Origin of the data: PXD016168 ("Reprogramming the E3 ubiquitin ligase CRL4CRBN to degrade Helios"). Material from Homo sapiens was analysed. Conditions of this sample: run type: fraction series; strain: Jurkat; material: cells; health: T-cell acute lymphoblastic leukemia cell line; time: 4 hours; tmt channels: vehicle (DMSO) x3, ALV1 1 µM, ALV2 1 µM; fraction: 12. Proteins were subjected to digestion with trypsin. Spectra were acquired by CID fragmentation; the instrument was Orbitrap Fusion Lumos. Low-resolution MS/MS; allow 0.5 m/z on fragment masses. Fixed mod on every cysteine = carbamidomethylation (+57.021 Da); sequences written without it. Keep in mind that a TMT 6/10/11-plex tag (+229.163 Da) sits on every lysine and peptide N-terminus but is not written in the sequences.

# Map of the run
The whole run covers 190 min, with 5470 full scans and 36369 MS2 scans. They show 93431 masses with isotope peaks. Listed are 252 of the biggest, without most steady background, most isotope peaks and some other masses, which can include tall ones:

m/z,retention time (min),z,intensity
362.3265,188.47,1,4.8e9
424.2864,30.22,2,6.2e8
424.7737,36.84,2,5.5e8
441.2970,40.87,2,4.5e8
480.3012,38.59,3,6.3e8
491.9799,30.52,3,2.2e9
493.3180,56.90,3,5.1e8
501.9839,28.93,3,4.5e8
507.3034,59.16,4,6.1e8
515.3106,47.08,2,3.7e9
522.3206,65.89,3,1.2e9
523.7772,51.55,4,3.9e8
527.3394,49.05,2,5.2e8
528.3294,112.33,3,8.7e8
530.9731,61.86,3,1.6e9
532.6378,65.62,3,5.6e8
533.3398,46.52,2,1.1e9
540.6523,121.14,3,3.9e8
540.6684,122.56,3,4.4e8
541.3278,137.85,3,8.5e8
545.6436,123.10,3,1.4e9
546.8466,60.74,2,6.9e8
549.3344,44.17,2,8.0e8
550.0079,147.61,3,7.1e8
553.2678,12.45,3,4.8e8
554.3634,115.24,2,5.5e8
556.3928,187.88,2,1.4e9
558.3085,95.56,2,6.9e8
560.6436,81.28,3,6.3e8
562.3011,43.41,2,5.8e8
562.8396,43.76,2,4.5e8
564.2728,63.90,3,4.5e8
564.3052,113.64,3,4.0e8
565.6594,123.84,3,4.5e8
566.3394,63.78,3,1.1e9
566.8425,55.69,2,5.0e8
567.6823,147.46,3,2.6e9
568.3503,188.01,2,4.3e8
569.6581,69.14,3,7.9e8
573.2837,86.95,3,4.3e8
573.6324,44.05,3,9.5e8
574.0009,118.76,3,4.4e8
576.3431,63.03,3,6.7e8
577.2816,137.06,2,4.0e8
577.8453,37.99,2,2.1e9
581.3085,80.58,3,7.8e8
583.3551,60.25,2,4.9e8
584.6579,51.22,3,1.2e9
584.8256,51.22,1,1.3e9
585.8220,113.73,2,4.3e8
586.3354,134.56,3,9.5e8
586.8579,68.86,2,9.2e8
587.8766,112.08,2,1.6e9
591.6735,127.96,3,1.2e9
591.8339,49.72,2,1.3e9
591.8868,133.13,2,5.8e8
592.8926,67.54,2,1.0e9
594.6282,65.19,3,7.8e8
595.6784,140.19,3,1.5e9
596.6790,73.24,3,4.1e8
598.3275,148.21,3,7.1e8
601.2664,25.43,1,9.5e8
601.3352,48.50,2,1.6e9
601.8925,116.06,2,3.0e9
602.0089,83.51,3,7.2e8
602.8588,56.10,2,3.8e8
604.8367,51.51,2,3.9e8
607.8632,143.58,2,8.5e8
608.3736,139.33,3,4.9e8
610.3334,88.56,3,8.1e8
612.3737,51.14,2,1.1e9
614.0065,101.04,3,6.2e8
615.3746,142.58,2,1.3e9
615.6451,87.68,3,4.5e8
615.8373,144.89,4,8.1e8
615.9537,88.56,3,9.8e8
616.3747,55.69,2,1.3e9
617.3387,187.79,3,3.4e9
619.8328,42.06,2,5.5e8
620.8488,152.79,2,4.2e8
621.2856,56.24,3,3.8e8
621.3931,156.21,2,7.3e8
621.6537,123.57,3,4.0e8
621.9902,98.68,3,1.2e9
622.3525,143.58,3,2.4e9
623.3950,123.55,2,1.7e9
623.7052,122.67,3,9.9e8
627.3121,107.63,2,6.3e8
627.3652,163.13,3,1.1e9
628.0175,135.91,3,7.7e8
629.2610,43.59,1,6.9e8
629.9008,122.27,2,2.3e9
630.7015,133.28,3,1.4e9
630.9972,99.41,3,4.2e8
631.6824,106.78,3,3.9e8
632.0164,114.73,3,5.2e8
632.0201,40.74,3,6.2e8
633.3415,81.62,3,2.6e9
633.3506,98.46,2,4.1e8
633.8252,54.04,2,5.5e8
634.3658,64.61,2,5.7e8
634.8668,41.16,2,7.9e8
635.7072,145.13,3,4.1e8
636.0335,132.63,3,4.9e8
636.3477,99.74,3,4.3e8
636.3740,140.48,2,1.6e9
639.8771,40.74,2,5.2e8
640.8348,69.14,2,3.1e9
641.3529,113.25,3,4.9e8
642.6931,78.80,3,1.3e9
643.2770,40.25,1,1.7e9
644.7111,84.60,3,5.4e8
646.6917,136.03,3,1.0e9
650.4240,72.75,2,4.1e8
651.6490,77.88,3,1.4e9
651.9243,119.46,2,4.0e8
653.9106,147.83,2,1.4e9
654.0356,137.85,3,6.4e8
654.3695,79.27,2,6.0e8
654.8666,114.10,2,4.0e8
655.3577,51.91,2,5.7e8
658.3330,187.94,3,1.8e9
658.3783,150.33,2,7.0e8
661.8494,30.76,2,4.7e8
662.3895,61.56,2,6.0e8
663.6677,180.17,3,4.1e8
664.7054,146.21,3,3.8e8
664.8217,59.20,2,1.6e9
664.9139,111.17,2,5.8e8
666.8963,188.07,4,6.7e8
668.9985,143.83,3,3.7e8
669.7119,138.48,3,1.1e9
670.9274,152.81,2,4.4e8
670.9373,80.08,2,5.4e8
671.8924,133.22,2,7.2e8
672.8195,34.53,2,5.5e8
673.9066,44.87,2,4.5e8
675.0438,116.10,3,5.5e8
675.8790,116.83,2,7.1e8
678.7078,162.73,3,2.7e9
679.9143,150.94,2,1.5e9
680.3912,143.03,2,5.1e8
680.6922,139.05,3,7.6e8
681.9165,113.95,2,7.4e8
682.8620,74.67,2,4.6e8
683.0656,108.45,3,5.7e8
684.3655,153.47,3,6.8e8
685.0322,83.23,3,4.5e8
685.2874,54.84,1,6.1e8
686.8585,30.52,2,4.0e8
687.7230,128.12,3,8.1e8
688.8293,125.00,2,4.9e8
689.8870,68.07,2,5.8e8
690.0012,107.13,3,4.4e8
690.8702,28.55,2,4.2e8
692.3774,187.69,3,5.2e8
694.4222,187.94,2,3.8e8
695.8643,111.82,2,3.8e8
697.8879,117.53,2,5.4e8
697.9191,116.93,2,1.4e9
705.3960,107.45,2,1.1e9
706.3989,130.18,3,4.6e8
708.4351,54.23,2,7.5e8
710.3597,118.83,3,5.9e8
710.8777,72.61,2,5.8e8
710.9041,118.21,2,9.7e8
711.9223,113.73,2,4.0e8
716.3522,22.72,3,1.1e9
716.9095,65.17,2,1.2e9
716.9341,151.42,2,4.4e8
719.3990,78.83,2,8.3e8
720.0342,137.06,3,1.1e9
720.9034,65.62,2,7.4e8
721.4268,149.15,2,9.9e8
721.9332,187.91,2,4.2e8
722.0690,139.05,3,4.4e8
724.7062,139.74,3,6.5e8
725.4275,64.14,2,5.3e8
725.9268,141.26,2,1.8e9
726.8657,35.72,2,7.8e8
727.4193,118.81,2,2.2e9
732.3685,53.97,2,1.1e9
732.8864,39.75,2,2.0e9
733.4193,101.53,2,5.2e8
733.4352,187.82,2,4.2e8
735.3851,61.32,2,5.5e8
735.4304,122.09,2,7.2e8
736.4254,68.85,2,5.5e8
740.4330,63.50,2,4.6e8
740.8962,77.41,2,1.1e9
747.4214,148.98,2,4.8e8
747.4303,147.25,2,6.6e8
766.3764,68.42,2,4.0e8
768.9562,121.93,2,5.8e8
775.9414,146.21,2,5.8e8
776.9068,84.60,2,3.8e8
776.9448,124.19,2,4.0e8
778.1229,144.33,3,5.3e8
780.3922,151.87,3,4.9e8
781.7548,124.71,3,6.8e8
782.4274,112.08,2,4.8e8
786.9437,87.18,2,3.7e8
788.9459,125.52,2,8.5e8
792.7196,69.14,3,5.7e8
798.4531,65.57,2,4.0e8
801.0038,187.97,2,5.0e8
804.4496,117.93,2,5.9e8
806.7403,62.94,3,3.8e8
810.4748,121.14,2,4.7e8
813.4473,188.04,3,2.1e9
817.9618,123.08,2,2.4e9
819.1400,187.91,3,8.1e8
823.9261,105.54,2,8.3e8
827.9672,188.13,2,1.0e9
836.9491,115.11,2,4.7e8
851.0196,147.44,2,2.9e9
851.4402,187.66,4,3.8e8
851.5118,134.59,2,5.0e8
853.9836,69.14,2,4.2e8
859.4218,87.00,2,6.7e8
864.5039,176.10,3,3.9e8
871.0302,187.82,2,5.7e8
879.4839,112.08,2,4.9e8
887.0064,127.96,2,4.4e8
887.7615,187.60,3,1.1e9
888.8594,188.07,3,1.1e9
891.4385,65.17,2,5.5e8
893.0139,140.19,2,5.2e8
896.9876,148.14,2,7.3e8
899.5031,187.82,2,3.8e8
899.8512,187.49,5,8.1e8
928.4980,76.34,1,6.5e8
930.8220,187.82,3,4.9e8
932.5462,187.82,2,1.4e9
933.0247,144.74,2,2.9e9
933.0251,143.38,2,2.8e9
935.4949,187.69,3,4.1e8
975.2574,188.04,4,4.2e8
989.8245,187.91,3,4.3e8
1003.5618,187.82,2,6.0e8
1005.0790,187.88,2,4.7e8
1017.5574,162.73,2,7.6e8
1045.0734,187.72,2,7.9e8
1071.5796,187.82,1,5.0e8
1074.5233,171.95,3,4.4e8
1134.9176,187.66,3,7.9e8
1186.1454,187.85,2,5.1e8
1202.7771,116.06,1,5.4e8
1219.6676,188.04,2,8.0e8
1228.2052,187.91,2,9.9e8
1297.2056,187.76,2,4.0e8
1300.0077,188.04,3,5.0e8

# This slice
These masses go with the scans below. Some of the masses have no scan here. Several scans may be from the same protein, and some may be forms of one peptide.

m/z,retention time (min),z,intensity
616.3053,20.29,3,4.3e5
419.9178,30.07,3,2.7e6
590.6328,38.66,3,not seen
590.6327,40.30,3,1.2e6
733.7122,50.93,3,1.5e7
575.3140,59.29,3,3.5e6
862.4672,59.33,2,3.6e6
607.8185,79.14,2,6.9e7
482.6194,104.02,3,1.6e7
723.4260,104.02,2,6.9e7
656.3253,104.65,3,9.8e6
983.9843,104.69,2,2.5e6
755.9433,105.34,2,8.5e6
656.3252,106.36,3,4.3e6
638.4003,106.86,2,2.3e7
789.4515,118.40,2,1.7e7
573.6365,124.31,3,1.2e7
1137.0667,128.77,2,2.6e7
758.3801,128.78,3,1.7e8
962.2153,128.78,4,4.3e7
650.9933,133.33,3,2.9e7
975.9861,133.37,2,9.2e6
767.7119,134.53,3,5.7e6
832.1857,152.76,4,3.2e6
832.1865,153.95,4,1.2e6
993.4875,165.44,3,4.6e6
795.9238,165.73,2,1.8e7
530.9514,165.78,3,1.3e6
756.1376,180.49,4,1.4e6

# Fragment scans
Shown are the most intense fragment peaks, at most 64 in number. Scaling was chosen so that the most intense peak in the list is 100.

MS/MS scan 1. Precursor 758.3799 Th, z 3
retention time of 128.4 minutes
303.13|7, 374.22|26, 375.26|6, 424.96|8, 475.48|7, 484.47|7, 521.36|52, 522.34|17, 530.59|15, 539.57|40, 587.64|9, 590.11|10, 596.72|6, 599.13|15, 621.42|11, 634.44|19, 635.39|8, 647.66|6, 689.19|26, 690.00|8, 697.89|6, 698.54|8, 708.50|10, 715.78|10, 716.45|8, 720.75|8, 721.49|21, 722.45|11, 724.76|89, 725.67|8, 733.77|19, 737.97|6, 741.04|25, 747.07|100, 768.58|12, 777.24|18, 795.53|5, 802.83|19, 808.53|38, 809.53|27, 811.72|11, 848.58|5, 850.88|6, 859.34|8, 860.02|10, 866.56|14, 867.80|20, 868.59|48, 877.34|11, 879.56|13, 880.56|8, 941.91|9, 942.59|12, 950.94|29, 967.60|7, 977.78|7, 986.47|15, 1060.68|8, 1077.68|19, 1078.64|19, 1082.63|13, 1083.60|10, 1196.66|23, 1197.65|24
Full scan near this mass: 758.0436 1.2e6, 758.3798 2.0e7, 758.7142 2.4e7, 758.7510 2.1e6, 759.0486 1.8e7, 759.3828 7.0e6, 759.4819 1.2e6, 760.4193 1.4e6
Best match: DYLSSATDNPTASSLFAQR
Match confidence: almost certain, 99%
Matched peaks:
- 303.13: y2
- 374.22: y3
- 375.26: y3 M+1
- 484.47: b7 2+
- 521.36: y4
- 522.34: y4 M+1
- 539.57: y10 2+
- 596.72: y11 2+
- 599.13: b9 2+
- 621.42: b3
- 634.44: y5
- 635.39: y5 M+1
- 647.66: b10 2+
- 697.89: b11 2+
- 708.50: b4
- 721.49: y6
- 722.45: y6 M+1
- 724.76: b12-H2O 2+
- 733.77: b12 2+
- 777.24: b13 2+
- 795.53: b5
- 808.53: y7
- 848.58: b6-H2O
- 866.56: b6
- 877.34: b15 2+
- 879.56: y8
- 880.56: y8 M+1
- 967.60: b7
- 1077.68: y10
- 1082.63: b8
- 1083.60: b8 M+1
- 1196.66: b9

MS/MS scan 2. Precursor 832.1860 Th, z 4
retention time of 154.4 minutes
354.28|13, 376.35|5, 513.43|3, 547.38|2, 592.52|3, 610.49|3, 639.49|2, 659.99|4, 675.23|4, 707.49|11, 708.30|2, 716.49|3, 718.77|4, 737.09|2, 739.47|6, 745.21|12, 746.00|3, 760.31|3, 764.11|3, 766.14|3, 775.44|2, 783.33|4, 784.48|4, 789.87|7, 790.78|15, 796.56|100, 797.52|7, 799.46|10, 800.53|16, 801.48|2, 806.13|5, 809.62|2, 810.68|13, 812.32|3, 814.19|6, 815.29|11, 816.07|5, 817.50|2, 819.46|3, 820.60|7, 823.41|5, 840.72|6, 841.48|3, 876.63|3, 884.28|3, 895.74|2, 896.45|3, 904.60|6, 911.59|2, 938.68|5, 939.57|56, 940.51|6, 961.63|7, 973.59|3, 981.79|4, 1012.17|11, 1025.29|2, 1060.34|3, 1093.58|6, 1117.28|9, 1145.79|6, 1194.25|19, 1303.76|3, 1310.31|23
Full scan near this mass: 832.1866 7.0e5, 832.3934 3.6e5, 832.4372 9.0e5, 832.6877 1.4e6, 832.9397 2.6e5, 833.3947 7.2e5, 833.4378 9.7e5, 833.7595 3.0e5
Best match: FNTFAEPGPITNQTFLCSHGGIPPHK
Match confidence: almost certain, 99%
Matched peaks:
- 354.28: y4 2+
- 376.35: y1
- 513.43: y2
- 610.49: y3
- 707.49: y4
- 708.30: y4 M+1
- 716.49: y11 2+
- 739.47: b4
- 745.21: y18 3+
- 790.78: y20-H2O 3+ or y20-NH3 3+
- 796.56: y20 3+
- 810.68: b5
- 815.29: b13-H2O 2+
- 820.60: y5
- 840.72: y13 2+
- 904.60: y14 2+
- 939.57: b6
- 940.51: b6 M+1
- 961.63: y15 2+
- 1012.17: y16 2+
- 1093.58: b8
- 1117.28: y18 2+
- 1145.79: y19 2+
- 1194.25: y20 2+
- 1303.76: b10
- 1310.31: b22 2+

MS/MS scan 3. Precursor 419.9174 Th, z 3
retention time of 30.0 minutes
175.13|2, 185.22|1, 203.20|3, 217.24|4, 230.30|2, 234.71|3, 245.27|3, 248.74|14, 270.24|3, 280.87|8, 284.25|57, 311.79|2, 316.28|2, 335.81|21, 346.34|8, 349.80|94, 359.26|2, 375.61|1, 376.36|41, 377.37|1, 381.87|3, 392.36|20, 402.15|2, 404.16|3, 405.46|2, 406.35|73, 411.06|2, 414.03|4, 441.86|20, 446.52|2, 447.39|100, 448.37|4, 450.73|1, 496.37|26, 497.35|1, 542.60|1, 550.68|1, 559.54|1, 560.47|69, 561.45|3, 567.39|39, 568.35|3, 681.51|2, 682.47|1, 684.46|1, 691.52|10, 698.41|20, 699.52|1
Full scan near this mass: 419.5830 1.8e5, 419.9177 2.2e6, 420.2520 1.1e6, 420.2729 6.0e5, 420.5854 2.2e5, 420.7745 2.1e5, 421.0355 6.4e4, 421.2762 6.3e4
Best match: EHAMLAK
Match confidence: almost certain, 99%
Matched peaks:
- 248.74: b2 2+
- 280.87: y3 2+
- 284.25: b3 2+
- 346.34: y4 2+
- 349.80: b4 2+
- 359.26: b1
- 376.36: y1
- 377.37: y1 M+1
- 381.87: y5 2+
- 406.35: b5 2+
- 441.86: b6 2+
- 447.39: y2
- 448.37: y2 M+1
- 496.37: b2
- 497.35: b2 M+1
- 560.47: y3
- 561.45: y3 M+1
- 567.39: b3
- 568.35: b3 M+1
- 691.52: y4
- 698.41: b4
- 699.52: b4 M+1

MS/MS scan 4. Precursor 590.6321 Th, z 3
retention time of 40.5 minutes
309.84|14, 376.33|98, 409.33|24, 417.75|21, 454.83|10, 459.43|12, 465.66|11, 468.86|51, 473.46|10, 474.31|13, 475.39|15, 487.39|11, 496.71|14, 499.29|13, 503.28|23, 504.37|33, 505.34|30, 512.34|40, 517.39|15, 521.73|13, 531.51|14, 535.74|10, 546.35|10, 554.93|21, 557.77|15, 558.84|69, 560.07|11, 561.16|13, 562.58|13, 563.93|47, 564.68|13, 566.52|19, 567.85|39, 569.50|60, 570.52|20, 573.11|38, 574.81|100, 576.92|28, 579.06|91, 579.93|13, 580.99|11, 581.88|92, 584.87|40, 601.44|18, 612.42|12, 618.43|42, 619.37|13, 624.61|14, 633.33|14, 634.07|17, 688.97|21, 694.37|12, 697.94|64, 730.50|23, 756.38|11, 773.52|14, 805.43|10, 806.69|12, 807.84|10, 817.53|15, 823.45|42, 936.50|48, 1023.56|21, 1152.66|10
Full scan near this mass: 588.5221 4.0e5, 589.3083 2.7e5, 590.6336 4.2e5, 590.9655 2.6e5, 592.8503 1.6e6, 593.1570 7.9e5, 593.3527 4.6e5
Best match: EM(+15.99)GMEISENQK
Match confidence: about even, 60%
Other possibilities: EMGM(+15.99)EISENQK (about even, 40%)
Matched peaks (top candidate):
- 309.84: y3 2+
- 376.33: y1
- 417.75: y5 2+
- 468.86: b6 2+
- 474.31: y6 2+
- 487.39: y2-NH3
- 503.28: b7-H2O 2+
- 504.37: y2
- 512.34: b7 2+
- 567.85: b8-H2O 2+
- 576.92: b8 2+
- 584.87: p-H2O 3+
- 601.44: y3-NH3
- 618.43: y3
- 619.37: y3 M+1
- 634.07: b9 2+
- 688.97: b10-H2O 2+
- 694.37: b4
- 697.94: b10 2+
- 805.43: b5-H2O
- 823.45: b5
- 936.50: b6
- 1023.56: b7
- 1152.66: b8

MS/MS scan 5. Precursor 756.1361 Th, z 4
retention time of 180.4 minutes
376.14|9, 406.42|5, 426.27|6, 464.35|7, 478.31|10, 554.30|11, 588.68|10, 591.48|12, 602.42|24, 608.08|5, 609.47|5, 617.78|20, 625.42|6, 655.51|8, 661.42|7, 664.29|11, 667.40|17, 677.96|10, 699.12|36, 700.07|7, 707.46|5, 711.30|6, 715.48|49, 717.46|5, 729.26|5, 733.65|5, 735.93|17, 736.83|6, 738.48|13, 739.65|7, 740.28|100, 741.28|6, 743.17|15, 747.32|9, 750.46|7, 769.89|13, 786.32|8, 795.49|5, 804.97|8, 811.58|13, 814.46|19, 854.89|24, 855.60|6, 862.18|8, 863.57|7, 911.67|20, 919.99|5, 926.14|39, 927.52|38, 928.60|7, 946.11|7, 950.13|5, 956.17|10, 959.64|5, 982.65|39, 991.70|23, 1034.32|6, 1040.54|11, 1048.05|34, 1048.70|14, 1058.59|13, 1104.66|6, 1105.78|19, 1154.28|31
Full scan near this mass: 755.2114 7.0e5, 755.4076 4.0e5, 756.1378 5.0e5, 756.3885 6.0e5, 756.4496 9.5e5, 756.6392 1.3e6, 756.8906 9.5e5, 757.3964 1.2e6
Best match: DASVLPDLCLSHANQLMIM(+15.99)LQNHR
Match confidence: more likely than not, 80%
Other possibilities: DASVLPDLCLSHANQLM(+15.99)IMLQNHR (less likely, 15%)
Matched peaks (top candidate):
- 426.27: y3
- 554.30: y4
- 602.42: b4
- 667.40: y5
- 699.12: y17 3+
- 707.46: y11 2+
- 715.48: b5
- 743.17: y12 2+
- 769.89: y19 3+ or b12 2+
- 804.97: b13 2+
- 811.58: y13 2+
- 814.46: y6
- 854.89: y14 2+
- 862.18: b14 2+
- 911.67: y15 2+
- 926.14: b15 2+
- 927.52: y7 or b7
- 982.65: b16 2+
- 991.70: y16 2+
- 1040.54: b8 or y8-H2O
- 1048.05: y17 2+ or b17 2+
- 1058.59: y8
- 1104.66: b18 2+
- 1105.78: y18 2+
- 1154.28: y19 2+

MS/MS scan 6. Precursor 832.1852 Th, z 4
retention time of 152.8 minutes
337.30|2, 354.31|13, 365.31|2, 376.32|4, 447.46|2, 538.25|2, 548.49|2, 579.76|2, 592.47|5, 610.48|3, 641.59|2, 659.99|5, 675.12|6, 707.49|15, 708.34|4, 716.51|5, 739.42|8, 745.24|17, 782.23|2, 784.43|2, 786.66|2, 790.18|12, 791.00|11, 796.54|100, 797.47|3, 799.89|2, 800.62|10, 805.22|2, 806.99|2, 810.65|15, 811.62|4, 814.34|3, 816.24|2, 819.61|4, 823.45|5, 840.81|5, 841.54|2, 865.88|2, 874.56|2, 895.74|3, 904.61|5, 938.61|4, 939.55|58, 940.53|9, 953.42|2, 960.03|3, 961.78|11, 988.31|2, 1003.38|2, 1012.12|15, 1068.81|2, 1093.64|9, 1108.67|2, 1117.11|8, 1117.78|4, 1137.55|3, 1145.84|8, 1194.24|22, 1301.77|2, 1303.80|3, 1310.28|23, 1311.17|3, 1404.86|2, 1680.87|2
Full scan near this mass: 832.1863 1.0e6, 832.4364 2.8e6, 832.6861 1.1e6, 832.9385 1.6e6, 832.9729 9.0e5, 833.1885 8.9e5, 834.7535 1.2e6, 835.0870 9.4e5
The same precursor as scan 2, but 2 min earlier. Shared peaks include that scan's y14 2+, y15 2+, y16 2+, y18 2+, y18 3+, y19 2+, y20 2+ and y20 3+.
Best match: FNTFAEPGPITNQTFLCSHGGIPPHK
Match confidence: almost certain, 99%
Matched peaks:
- 354.31: y4 2+
- 376.32: y1
- 610.48: y3
- 659.99: y10 2+
- 675.12: y16 3+
- 707.49: y4
- 708.34: y4 M+1
- 716.51: y11 2+
- 739.42: b4
- 745.24: y18 3+
- 790.18: y12 2+
- 796.54: y20 3+
- 810.65: b5
- 811.62: b5 M+1
- 840.81: y13 2+
- 895.74: y14-H2O 2+
- 904.61: y14 2+
- 939.55: b6
- 940.53: b6 M+1
- 961.78: y15 2+
- 1012.12: y16 2+
- 1093.64: b8
- 1117.11: y18 2+
- 1145.84: y19 2+
- 1194.24: y20 2+
- 1303.80: b10
- 1310.28: b22 2+
- 1404.86: b11

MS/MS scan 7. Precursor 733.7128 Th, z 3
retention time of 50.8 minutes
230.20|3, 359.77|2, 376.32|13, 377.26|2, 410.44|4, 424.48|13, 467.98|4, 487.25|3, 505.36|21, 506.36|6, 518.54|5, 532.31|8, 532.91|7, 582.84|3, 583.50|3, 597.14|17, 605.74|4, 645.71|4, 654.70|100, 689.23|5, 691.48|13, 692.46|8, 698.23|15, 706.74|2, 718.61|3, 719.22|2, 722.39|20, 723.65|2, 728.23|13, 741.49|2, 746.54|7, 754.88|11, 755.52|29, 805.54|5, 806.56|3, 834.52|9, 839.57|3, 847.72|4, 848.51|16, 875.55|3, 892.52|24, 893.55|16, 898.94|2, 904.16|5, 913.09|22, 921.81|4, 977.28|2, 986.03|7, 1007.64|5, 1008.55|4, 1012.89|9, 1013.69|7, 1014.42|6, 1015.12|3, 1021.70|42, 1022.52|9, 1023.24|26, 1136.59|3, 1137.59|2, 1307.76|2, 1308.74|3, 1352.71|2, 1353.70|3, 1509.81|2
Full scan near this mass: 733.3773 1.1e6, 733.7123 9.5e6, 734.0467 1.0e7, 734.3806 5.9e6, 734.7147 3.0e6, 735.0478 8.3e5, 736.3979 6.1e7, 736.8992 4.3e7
Best match: KMESEEDSNWEK
Match confidence: almost certain, 99%
Matched peaks:
- 359.77: b2 2+
- 376.32: y1
- 377.26: y1 M+1
- 424.48: b3 2+
- 467.98: b4 2+
- 487.25: y2-H2O
- 505.36: y2
- 506.36: y2 M+1
- 532.31: b5 2+
- 597.14: b6 2+
- 654.70: b7 2+
- 691.48: y3
- 698.23: b8 2+
- 718.61: b2
- 741.49: y10 2+
- 754.88: b9 2+
- 805.54: y4
- 806.56: y4 M+1
- 875.55: y5-NH3
- 892.52: y5
- 893.55: y5 M+1
- 1007.64: y6
- 1136.59: y7
- 1137.59: y7 M+1
- 1307.76: b7
- 1352.71: y9

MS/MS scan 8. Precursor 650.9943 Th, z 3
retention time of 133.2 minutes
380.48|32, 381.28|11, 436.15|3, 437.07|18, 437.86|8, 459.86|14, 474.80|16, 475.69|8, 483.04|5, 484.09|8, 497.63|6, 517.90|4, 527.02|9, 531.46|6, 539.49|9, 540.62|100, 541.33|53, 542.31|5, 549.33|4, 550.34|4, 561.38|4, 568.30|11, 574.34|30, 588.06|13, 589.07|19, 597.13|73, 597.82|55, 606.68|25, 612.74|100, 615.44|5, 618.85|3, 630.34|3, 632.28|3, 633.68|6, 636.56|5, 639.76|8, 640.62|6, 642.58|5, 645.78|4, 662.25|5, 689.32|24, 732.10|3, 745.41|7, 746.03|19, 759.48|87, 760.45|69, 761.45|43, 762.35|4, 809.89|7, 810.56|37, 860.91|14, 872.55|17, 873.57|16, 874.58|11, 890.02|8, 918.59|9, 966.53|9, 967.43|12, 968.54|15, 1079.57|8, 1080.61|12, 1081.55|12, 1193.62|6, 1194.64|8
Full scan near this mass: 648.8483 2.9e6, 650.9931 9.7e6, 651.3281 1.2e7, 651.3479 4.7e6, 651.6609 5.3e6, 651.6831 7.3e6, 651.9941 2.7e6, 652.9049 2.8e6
Best match: AEMTCSGILPIDQMR
Match confidence: highly likely, 90%
Matched peaks:
- 380.48: y6 2+
- 437.07: y7 2+
- 474.80: b7-H2O 2+
- 540.62: b8 2+
- 549.33: y4
- 561.38: b3
- 588.06: b9-H2O 2+
- 597.13: b9 2+
- 759.48: y6 or b12 2+
- 872.55: y7
- 966.53: b7
- 968.54: y8-NH3
- 1079.57: b8

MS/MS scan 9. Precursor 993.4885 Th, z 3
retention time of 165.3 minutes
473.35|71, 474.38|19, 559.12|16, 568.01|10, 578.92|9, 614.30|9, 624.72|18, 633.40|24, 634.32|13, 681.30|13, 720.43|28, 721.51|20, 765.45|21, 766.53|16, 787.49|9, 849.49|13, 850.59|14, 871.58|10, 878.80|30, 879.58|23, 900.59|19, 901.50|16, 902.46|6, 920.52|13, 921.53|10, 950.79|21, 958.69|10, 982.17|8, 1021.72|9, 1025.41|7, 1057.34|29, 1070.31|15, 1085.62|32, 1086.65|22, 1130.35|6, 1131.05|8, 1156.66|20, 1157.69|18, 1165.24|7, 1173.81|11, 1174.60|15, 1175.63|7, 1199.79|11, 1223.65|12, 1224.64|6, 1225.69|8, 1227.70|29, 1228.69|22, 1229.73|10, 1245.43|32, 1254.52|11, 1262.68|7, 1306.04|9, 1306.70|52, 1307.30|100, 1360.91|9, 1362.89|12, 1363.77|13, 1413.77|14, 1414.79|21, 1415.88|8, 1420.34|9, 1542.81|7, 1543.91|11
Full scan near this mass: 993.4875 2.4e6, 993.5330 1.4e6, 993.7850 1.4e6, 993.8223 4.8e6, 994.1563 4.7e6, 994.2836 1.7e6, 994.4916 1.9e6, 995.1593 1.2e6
Best match: EVDDVLGGAAAWENVDSTAESCPK
Match confidence: almost certain, 99%
Matched peaks:
- 473.35: y2
- 474.38: y2 M+1
- 633.40: y3
- 634.32: y3 M+1
- 720.43: y4
- 787.49: b5
- 849.49: y5
- 878.80: b15 2+
- 900.59: b6
- 920.52: y6
- 1085.62: b9
- 1086.65: b9 M+1
- 1130.35: b20 2+
- 1156.66: b10
- 1173.81: b21 2+
- 1223.65: y9
- 1224.64: y9 M+1
- 1227.70: b11
- 1228.69: b11 M+1
- 1413.77: b12
- 1542.81: b13

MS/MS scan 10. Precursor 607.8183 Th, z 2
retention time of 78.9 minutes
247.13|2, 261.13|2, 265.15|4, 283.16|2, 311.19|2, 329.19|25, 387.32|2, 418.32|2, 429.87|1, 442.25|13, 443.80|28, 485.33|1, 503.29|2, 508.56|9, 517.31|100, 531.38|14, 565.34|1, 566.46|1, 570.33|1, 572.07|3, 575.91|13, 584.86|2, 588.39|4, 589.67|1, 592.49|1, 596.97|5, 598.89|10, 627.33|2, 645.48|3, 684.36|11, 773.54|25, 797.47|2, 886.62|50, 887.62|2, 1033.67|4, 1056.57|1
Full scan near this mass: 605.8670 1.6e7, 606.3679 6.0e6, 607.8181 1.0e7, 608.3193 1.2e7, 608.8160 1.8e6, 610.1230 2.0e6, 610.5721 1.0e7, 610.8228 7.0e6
Best match: STIGGQIM(+15.99)Y
Match confidence: almost certain, 99%
Matched peaks:
- 311.19: y2-H2O
- 329.19: y2
- 418.32: b2
- 442.25: y3
- 503.29: a3
- 531.38: b3
- 588.39: b4
- 598.89: p-H2O 2+
- 645.48: b5
- 684.36: y6
- 773.54: b6
- 797.47: y7
- 886.62: b7
- 887.62: b7 M+1
- 1033.67: b8

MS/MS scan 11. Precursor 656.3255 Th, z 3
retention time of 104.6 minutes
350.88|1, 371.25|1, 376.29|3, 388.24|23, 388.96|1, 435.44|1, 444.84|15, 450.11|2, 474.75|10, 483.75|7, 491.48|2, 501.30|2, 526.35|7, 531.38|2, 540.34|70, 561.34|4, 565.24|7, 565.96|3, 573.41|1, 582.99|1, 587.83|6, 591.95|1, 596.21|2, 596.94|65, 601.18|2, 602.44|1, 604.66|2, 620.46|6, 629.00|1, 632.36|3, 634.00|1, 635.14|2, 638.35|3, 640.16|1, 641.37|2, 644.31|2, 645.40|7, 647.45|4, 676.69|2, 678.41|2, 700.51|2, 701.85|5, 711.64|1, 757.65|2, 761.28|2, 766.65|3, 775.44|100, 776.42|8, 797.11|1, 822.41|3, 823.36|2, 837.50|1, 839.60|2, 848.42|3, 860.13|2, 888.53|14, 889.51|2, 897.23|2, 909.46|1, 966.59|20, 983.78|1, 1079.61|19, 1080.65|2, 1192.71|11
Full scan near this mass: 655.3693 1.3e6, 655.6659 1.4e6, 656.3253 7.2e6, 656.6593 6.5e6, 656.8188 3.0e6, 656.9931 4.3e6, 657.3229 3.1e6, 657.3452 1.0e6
Relative to scan 8, the neutral mass is about 15.99 Da heavier. Shared peaks include that scan's b3, b7, b8, b8 2+ and b9 2+. Shifted by that mass, divided by the ion's charge: scan 8's y4 to 565.24, y6 2+ to 388.24, y7 to 888.53, y7 2+ to 444.84.
Best match: AEMTCSGILPIDQM(+15.99)R
Match confidence: almost certain, 99%
Matched peaks:
- 388.24: y6 2+
- 444.84: y7 2+
- 474.75: b7-H2O 2+
- 483.75: b7 2+
- 501.30: y8 2+
- 540.34: b8 2+
- 561.34: b3
- 565.24: y4
- 587.83: b9-H2O 2+
- 596.94: b9 2+
- 678.41: y5
- 701.85: b11 2+
- 775.44: y6
- 776.42: y6 M+1
- 822.41: b5
- 823.36: b5 M+1
- 888.53: y7
- 889.51: y7 M+1
- 966.59: b7
- 1079.61: b8
- 1080.65: b8 M+1
- 1192.71: b9

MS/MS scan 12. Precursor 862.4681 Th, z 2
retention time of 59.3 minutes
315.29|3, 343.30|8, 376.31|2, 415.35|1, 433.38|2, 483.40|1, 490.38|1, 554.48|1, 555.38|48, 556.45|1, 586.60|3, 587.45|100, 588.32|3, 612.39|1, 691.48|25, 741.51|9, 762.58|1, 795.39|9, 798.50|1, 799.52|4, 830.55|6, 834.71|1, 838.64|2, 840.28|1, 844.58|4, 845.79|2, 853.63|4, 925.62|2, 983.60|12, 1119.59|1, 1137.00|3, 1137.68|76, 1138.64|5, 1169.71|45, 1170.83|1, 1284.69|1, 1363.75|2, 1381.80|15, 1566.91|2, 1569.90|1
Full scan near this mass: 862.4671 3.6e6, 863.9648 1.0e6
Best match: LPN(+0.98)GEPSPDPGGK
Match confidence: almost certain, 98%
Matched peaks:
- 315.29: a1
- 343.30: b1
- 376.31: y1
- 415.35: y2-H2O
- 433.38: y2
- 490.38: y3
- 555.38: b3
- 556.45: b3 M+1
- 587.45: y4
- 588.32: y4 M+1
- 612.39: b4
- 691.48: y12 2+
- 741.51: b5
- 799.52: y6
- 853.63: p-H2O 2+
- 925.62: b7
- 983.60: y8
- 1119.59: b9-H2O
- 1137.68: b9
- 1138.64: b9 M+1
- 1169.71: y10
- 1170.83: y10 M+1
- 1363.75: y12-H2O
- 1381.80: y12

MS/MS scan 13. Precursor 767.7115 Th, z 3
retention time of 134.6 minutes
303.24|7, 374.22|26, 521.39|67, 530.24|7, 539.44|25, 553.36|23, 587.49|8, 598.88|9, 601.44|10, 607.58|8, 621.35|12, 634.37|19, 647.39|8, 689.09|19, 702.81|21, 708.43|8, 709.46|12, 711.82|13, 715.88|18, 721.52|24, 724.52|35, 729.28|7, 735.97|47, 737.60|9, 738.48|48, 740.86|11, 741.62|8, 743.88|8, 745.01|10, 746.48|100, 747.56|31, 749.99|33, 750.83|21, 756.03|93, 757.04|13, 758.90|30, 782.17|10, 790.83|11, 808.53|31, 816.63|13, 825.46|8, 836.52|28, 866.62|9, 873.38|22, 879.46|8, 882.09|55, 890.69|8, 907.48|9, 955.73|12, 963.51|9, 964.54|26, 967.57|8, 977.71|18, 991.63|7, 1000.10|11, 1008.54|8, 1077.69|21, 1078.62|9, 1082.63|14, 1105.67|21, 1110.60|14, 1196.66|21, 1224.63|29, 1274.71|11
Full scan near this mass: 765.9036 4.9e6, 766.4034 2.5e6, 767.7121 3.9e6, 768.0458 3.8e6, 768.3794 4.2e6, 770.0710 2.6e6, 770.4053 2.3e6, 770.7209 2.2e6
Compared with scan 1, this peptide measures about 27.99 Da heavier. Shared peaks include that scan's b10 2+, y2, y3, y4, y5, y6, y7 and y8. Shifted by that mass, divided by the ion's charge: that scan's y10 to 1105.67, y10 2+ to 553.36.
Best match: DYLSSATDNPT(+27.99)ASSLFAQR
Match confidence: highly likely, 85%
Matched peaks:
- 303.24: y2
- 374.22: y3
- 521.39: y4
- 553.36: y10 2+
- 598.88: b9 2+
- 601.44: y11-H2O 2+
- 621.35: b3
- 634.37: y5
- 647.39: b10 2+
- 708.43: b4
- 709.46: y13-H2O 2+
- 721.52: y6
- 738.48: b12-H2O 2+
- 782.17: b13-H2O 2+
- 808.53: y7
- 825.46: b14-H2O 2+
- 866.62: b6
- 879.46: y8
- 882.09: b15-H2O 2+
- 955.73: b16-H2O 2+
- 964.54: b16 2+
- 967.57: b7
- 1000.10: b17 2+
- 1008.54: y9
- 1082.63: b8
- 1105.67: y10
- 1196.66: b9

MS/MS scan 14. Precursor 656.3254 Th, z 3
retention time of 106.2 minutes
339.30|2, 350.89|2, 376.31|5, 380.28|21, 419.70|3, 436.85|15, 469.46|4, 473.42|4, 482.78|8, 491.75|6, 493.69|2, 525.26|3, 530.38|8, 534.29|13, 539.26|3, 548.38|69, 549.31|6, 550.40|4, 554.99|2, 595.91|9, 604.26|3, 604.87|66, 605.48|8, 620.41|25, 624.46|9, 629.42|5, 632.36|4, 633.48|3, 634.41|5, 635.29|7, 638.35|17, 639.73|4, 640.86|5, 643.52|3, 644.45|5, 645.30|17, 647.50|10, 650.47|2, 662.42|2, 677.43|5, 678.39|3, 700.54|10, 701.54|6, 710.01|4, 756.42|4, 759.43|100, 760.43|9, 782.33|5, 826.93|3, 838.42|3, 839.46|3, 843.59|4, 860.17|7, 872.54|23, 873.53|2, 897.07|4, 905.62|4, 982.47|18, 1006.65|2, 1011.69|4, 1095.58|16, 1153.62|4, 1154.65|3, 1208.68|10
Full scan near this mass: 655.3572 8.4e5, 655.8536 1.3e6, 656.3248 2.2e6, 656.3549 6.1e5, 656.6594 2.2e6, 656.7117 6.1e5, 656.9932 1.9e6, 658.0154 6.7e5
Relative to scan 8, the neutral mass is about 15.99 Da heavier. The peaks in common include that scan's y6 2+, y7 and y7 2+. Moved by the same mass, divided by the ion's charge: scan 8's b7 to 982.47, b8 to 1095.58, b8 2+ to 548.38, b9 2+ to 604.87.
Best match: AEM(+15.99)TCSGILPIDQMR
Match confidence: almost certain, 99%
Matched peaks:
- 380.28: y6 2+
- 436.85: y7 2+
- 491.75: b7 2+
- 548.38: b8 2+
- 595.91: b9-H2O 2+
- 604.87: b9 2+
- 645.30: y11 2+ or y5-NH3
- 662.42: y5
- 710.01: b11 2+
- 759.43: y6
- 760.43: y6 M+1
- 838.42: b5
- 872.54: y7
- 873.53: y7 M+1
- 897.07: b14 2+
- 982.47: b7
- 1095.58: b8
- 1208.68: b9

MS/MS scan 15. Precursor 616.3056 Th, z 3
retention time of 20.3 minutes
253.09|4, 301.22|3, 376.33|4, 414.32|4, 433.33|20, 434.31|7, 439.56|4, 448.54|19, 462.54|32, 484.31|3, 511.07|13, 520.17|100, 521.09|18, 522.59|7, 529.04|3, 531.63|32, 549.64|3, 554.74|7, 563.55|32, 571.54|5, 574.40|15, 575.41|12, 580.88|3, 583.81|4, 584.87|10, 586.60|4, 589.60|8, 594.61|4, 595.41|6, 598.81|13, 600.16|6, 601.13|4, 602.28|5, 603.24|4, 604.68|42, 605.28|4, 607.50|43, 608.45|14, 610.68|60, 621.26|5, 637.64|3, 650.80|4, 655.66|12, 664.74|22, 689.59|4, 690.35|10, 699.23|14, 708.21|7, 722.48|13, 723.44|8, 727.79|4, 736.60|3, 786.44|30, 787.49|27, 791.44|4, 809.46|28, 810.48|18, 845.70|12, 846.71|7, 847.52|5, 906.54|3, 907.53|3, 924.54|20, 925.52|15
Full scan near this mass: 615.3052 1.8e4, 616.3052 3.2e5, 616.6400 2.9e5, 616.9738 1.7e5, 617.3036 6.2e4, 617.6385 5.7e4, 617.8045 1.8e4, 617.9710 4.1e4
Best match: ALCPDHDSDSSGK
Match confidence: almost certain, 99%
Matched peaks:
- 301.22: b1
- 376.33: y1
- 414.32: b2
- 433.33: y2
- 434.31: y2 M+1
- 462.54: b6 2+ or y7 2+
- 520.17: b7 2+
- 531.63: y8 2+
- 563.55: b8 2+
- 574.40: b3
- 607.50: y4
- 608.45: y4 M+1
- 610.68: p-H2O 3+
- 664.74: b10 2+
- 722.48: y5
- 723.44: y5 M+1
- 786.44: b5
- 791.44: y6-H2O
- 809.46: y6
- 810.48: y6 M+1
- 924.54: y7
- 925.52: y7 M+1

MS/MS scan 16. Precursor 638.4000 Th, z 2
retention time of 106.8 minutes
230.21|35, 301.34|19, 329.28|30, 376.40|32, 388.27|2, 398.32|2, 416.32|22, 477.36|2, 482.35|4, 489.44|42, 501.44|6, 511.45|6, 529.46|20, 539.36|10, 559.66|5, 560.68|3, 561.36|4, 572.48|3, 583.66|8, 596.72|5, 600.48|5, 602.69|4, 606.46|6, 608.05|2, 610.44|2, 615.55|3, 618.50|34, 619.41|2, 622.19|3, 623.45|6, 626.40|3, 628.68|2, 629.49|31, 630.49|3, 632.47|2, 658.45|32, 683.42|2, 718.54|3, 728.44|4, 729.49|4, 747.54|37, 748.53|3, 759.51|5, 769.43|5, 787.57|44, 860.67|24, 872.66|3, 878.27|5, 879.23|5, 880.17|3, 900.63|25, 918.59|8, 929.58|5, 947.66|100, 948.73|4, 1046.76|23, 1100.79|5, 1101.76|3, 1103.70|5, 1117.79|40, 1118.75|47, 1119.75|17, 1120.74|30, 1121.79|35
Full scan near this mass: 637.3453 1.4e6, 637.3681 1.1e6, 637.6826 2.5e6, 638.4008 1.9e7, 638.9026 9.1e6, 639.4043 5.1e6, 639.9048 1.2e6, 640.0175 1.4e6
Best match: VSLEELK
Match confidence: almost certain, 99%
Matched peaks:
- 301.34: a1
- 329.28: b1
- 376.40: y1
- 398.32: b2-H2O
- 416.32: b2
- 489.44: y2
- 501.44: a3
- 511.45: b3-H2O
- 529.46: b3
- 600.48: y3-H2O
- 618.50: y3
- 619.41: y3 M+1
- 629.49: p-H2O 2+
- 658.45: b4
- 729.49: y4-H2O
- 747.54: y4
- 748.53: y4 M+1
- 759.51: a5
- 769.43: b5-H2O
- 787.57: b5
- 860.67: y5
- 872.66: a6
- 900.63: b6
- 929.58: y6-H2O
- 947.66: y6
- 948.73: y6 M+1

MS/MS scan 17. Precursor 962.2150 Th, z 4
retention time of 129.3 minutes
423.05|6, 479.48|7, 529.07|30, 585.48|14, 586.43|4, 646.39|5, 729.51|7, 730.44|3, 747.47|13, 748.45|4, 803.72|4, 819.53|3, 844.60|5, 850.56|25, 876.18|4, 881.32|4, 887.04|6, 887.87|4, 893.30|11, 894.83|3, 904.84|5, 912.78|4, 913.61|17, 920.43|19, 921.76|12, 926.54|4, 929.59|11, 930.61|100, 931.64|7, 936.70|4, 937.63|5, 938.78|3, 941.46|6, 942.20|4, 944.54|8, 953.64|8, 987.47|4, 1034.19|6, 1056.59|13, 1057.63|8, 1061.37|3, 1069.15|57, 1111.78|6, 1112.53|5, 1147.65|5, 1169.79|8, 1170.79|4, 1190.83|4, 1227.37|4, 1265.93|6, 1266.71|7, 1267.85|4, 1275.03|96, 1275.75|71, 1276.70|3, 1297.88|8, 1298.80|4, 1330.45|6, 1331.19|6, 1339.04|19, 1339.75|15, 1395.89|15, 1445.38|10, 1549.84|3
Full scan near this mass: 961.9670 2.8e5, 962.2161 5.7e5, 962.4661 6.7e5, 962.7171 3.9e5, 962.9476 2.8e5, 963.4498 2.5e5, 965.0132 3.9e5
Best match: EATDTPIVIQPASATETTQLTADSHPSYHTDGFN(+0.98)
Match confidence: more likely than not, 75%
Other possibilities: EATDTPIVIQPASATETTQLTADSHPSYHTDGFN selected as M+1 (less likely, 10%)
Matched peaks (top candidate):
- 529.07: b8 2+
- 585.48: b9 2+
- 646.39: b4
- 729.51: b5-H2O
- 730.44: b5-H2O M+1
- 747.47: b5
- 748.45: b5 M+1
- 844.60: b6
- 850.56: y24 3+
- 893.30: y25 3+
- 929.59: a7
- 941.46: y8
- 1056.59: b8
- 1057.63: b8 M+1
- 1147.65: y21 2+
- 1169.79: b9
- 1170.79: b9 M+1
- 1275.03: y24 2+
- 1297.88: b10
- 1298.80: b10 M+1
- 1339.04: y25 2+
- 1395.89: y26 2+ or b25-H2O 2+
- 1445.38: y27 2+
- 1549.84: y14

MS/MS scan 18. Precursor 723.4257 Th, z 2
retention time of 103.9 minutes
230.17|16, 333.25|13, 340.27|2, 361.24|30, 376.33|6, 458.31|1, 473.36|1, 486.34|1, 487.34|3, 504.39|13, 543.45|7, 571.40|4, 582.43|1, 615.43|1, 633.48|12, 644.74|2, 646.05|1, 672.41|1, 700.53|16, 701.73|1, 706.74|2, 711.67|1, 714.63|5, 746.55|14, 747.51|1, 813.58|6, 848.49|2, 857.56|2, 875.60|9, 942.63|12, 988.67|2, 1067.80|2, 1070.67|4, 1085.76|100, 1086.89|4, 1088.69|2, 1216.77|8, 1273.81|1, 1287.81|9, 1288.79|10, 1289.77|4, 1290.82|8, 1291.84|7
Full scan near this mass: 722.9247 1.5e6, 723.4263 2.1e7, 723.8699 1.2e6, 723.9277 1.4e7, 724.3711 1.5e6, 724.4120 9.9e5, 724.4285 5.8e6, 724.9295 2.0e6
Best match: MPIEIEQK
Match confidence: almost certain, 99%
Matched peaks:
- 333.25: a1
- 361.24: b1
- 376.33: y1
- 458.31: b2
- 487.34: y2-NH3
- 504.39: y2
- 571.40: b3
- 633.48: y3
- 700.53: b4
- 701.73: b4 M+1
- 714.63: p-H2O 2+
- 746.55: y4
- 747.51: y4 M+1
- 813.58: b5
- 857.56: y5-H2O
- 875.60: y5
- 942.63: b6
- 988.67: y6
- 1070.67: b7
- 1085.76: y7
- 1086.89: y7 M+1

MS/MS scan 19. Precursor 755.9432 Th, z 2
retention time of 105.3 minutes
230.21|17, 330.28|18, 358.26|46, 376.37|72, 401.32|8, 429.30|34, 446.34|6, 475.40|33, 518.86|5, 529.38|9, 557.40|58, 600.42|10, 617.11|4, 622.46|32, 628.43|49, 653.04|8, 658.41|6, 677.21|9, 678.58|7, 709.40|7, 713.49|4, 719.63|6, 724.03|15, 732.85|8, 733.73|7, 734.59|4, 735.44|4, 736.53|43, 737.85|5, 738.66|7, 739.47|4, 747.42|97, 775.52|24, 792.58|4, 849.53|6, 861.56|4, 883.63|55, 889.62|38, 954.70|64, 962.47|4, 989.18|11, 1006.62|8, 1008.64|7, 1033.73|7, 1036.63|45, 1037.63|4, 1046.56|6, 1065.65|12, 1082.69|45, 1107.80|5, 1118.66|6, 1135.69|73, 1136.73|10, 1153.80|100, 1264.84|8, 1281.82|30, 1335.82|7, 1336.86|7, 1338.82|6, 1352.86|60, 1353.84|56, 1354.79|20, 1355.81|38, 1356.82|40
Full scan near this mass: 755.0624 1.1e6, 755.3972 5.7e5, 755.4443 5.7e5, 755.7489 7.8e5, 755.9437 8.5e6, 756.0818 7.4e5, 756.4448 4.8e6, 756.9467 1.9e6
Best match: QAQAFNFVK
Match confidence: almost certain, 99%
Matched peaks:
- 330.28: a1
- 358.26: b1
- 376.37: y1
- 401.32: a2
- 429.30: b2
- 475.40: y2
- 529.38: a3
- 557.40: b3
- 600.42: a4
- 622.46: y3
- 628.43: b4
- 719.63: y4-NH3
- 736.53: y4
- 775.52: b5
- 861.56: a6
- 883.63: y5
- 889.62: b6
- 954.70: y6
- 1008.64: a7
- 1036.63: b7
- 1037.63: b7 M+1
- 1065.65: y7-NH3
- 1082.69: y7
- 1118.66: b8-NH3
- 1135.69: b8
- 1153.80: y8

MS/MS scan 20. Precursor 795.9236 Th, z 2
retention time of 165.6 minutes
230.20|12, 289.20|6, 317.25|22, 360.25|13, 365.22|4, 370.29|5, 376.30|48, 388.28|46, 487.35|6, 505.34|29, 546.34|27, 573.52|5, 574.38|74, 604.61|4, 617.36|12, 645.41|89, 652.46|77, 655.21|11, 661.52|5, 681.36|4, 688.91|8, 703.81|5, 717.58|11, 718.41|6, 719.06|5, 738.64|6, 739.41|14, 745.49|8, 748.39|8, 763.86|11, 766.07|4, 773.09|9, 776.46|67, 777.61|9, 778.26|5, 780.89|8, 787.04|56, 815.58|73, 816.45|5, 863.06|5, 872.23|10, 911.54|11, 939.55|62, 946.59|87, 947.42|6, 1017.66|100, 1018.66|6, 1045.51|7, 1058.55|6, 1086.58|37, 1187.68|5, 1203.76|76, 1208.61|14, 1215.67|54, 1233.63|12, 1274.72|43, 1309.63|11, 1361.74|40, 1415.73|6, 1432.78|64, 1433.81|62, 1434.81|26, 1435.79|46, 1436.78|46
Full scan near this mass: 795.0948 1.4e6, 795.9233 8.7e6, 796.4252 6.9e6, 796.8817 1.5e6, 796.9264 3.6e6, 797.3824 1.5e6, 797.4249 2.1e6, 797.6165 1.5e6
Best match: SAWAMYFEK
Match confidence: almost certain, 99%
Matched peaks:
- 289.20: a1
- 317.25: b1
- 360.25: a2
- 370.29: b2-H2O
- 376.30: y1
- 388.28: b2
- 487.35: y2-H2O
- 505.34: y2
- 546.34: a3
- 574.38: b3
- 645.41: b4
- 652.46: y3
- 748.39: a5
- 776.46: b5
- 777.61: b5 M+1
- 787.04: p-H2O 2+
- 815.58: y4
- 816.45: y4 M+1
- 911.54: a6
- 939.55: b6
- 946.59: y5
- 947.42: y5 M+1
- 1017.66: y6
- 1018.66: y6 M+1
- 1058.55: a7
- 1086.58: b7
- 1187.68: a8
- 1203.76: y7
- 1215.67: b8
- 1274.72: y8

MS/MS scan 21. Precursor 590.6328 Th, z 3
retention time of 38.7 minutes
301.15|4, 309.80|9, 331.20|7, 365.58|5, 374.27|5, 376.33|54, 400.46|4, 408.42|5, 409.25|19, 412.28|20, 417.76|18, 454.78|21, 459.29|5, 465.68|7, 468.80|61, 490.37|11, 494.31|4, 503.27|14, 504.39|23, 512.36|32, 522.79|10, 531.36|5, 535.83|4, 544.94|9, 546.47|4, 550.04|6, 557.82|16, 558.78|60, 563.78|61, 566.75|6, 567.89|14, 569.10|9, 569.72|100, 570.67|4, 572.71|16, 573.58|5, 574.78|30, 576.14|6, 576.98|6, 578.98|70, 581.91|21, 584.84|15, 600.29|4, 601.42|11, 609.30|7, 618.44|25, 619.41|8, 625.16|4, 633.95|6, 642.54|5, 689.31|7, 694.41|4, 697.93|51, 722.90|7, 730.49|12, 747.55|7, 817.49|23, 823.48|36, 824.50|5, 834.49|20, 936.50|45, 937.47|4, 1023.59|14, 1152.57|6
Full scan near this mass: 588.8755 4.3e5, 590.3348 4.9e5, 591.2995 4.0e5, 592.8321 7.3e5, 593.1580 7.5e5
Best match: EMGM(+15.99)EISENQK
Match confidence: about even, 60%
Other possibilities: EM(+15.99)GMEISENQK (about even, 40%)
Matched peaks (top candidate):
- 309.80: y3 2+
- 331.20: a1
- 374.27: y4 2+
- 376.33: y1
- 412.28: b5 2+
- 417.76: y5 2+
- 468.80: b6 2+
- 490.37: b2
- 503.27: b7-H2O 2+
- 504.39: y2
- 512.36: b7 2+
- 567.89: b8-H2O 2+
- 584.84: p-H2O 3+
- 601.42: y3-NH3
- 618.44: y3
- 619.41: y3 M+1
- 633.95: b9 2+
- 694.41: b4
- 697.93: b10 2+
- 730.49: y4-NH3
- 747.55: y4
- 817.49: y5-NH3
- 823.48: b5
- 824.50: b5 M+1
- 834.49: y5
- 936.50: b6
- 937.47: b6 M+1
- 1023.59: b7
- 1152.57: b8

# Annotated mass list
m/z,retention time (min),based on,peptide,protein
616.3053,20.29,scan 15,ALCPDHDSDSSGK,SLC39A6
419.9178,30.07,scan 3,EHAMLAK,GSPT1 (or a close relative)
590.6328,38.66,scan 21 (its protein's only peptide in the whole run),EMGM(+15.99)EISENQK (site uncertain),SPATA13 (rests on one peptide)
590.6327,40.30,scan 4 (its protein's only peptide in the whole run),EM(+15.99)GMEISENQK (site uncertain),SPATA13 (rests on one peptide)
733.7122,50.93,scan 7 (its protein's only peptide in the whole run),KMESEEDSNWEK,GOLPH3L (rests on one peptide)
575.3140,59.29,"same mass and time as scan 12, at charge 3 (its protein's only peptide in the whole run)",LPN(+0.98)GEPSPDPGGK,TSC22D4 (rests on one peptide)
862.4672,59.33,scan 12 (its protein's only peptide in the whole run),LPN(+0.98)GEPSPDPGGK,TSC22D4 (rests on one peptide)
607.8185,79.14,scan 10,STIGGQIM(+15.99)Y,GSPT1
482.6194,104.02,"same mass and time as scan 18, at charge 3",MPIEIEQK,RPAP3
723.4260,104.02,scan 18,MPIEIEQK,RPAP3
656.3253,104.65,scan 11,AEMTCSGILPIDQM(+15.99)R,LSG1
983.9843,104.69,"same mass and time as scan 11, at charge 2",AEMTCSGILPIDQM(+15.99)R,LSG1
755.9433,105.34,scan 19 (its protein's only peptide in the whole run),QAQAFNFVK,PRIMPOL (rests on one peptide)
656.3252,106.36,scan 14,AEM(+15.99)TCSGILPIDQMR,LSG1
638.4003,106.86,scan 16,VSLEELK,RB1CC1
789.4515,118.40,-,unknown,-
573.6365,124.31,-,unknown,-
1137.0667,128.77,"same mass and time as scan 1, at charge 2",DYLSSATDNPTASSLFAQR,MYO1G
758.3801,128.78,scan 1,DYLSSATDNPTASSLFAQR,MYO1G
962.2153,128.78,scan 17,EATDTPIVIQPASATETTQLTADSHPSYHTDGFN(+0.98) (modification uncertain),DNAJC5
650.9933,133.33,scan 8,AEMTCSGILPIDQMR,LSG1
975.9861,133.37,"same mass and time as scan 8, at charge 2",AEMTCSGILPIDQMR,LSG1
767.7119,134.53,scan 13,DYLSSATDNPT(+27.99)ASSLFAQR,MYO1G
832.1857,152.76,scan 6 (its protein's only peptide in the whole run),FNTFAEPGPITNQTFLCSHGGIPPHK,USP20 (rests on one peptide)
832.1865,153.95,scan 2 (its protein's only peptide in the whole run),FNTFAEPGPITNQTFLCSHGGIPPHK,USP20 (rests on one peptide)
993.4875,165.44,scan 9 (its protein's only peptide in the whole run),EVDDVLGGAAAWENVDSTAESCPK,POLR3K (rests on one peptide)
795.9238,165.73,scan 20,SAWAMYFEK,LSG1
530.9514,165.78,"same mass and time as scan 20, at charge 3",SAWAMYFEK,LSG1
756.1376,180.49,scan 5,DASVLPDLCLSHANQLMIM(+15.99)LQNHR (site uncertain),RB1CC1

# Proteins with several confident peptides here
- Scans 3 and 10: 2 peptides of Eukaryotic peptide chain release factor GTP-binding subunit ERF3A (GSPT1, P15170). These scans cover residues 88-96 and 202-208 of its 499 residues. 1 of the peptides could also come from a close relative.
- Scans 5 and 16: 2 peptides of RB1-inducible coiled-coil protein 1 (RB1CC1, Q8TDY2). These scans cover residues 405-428 and 1012-1018 of its 1594 residues.
- Scans 8, 11, 14 and 20: 2 peptides of Large subunit GTPase 1 homolog (LSG1, Q9H089). These scans cover residues 223-231 and 451-465 of its 658 residues.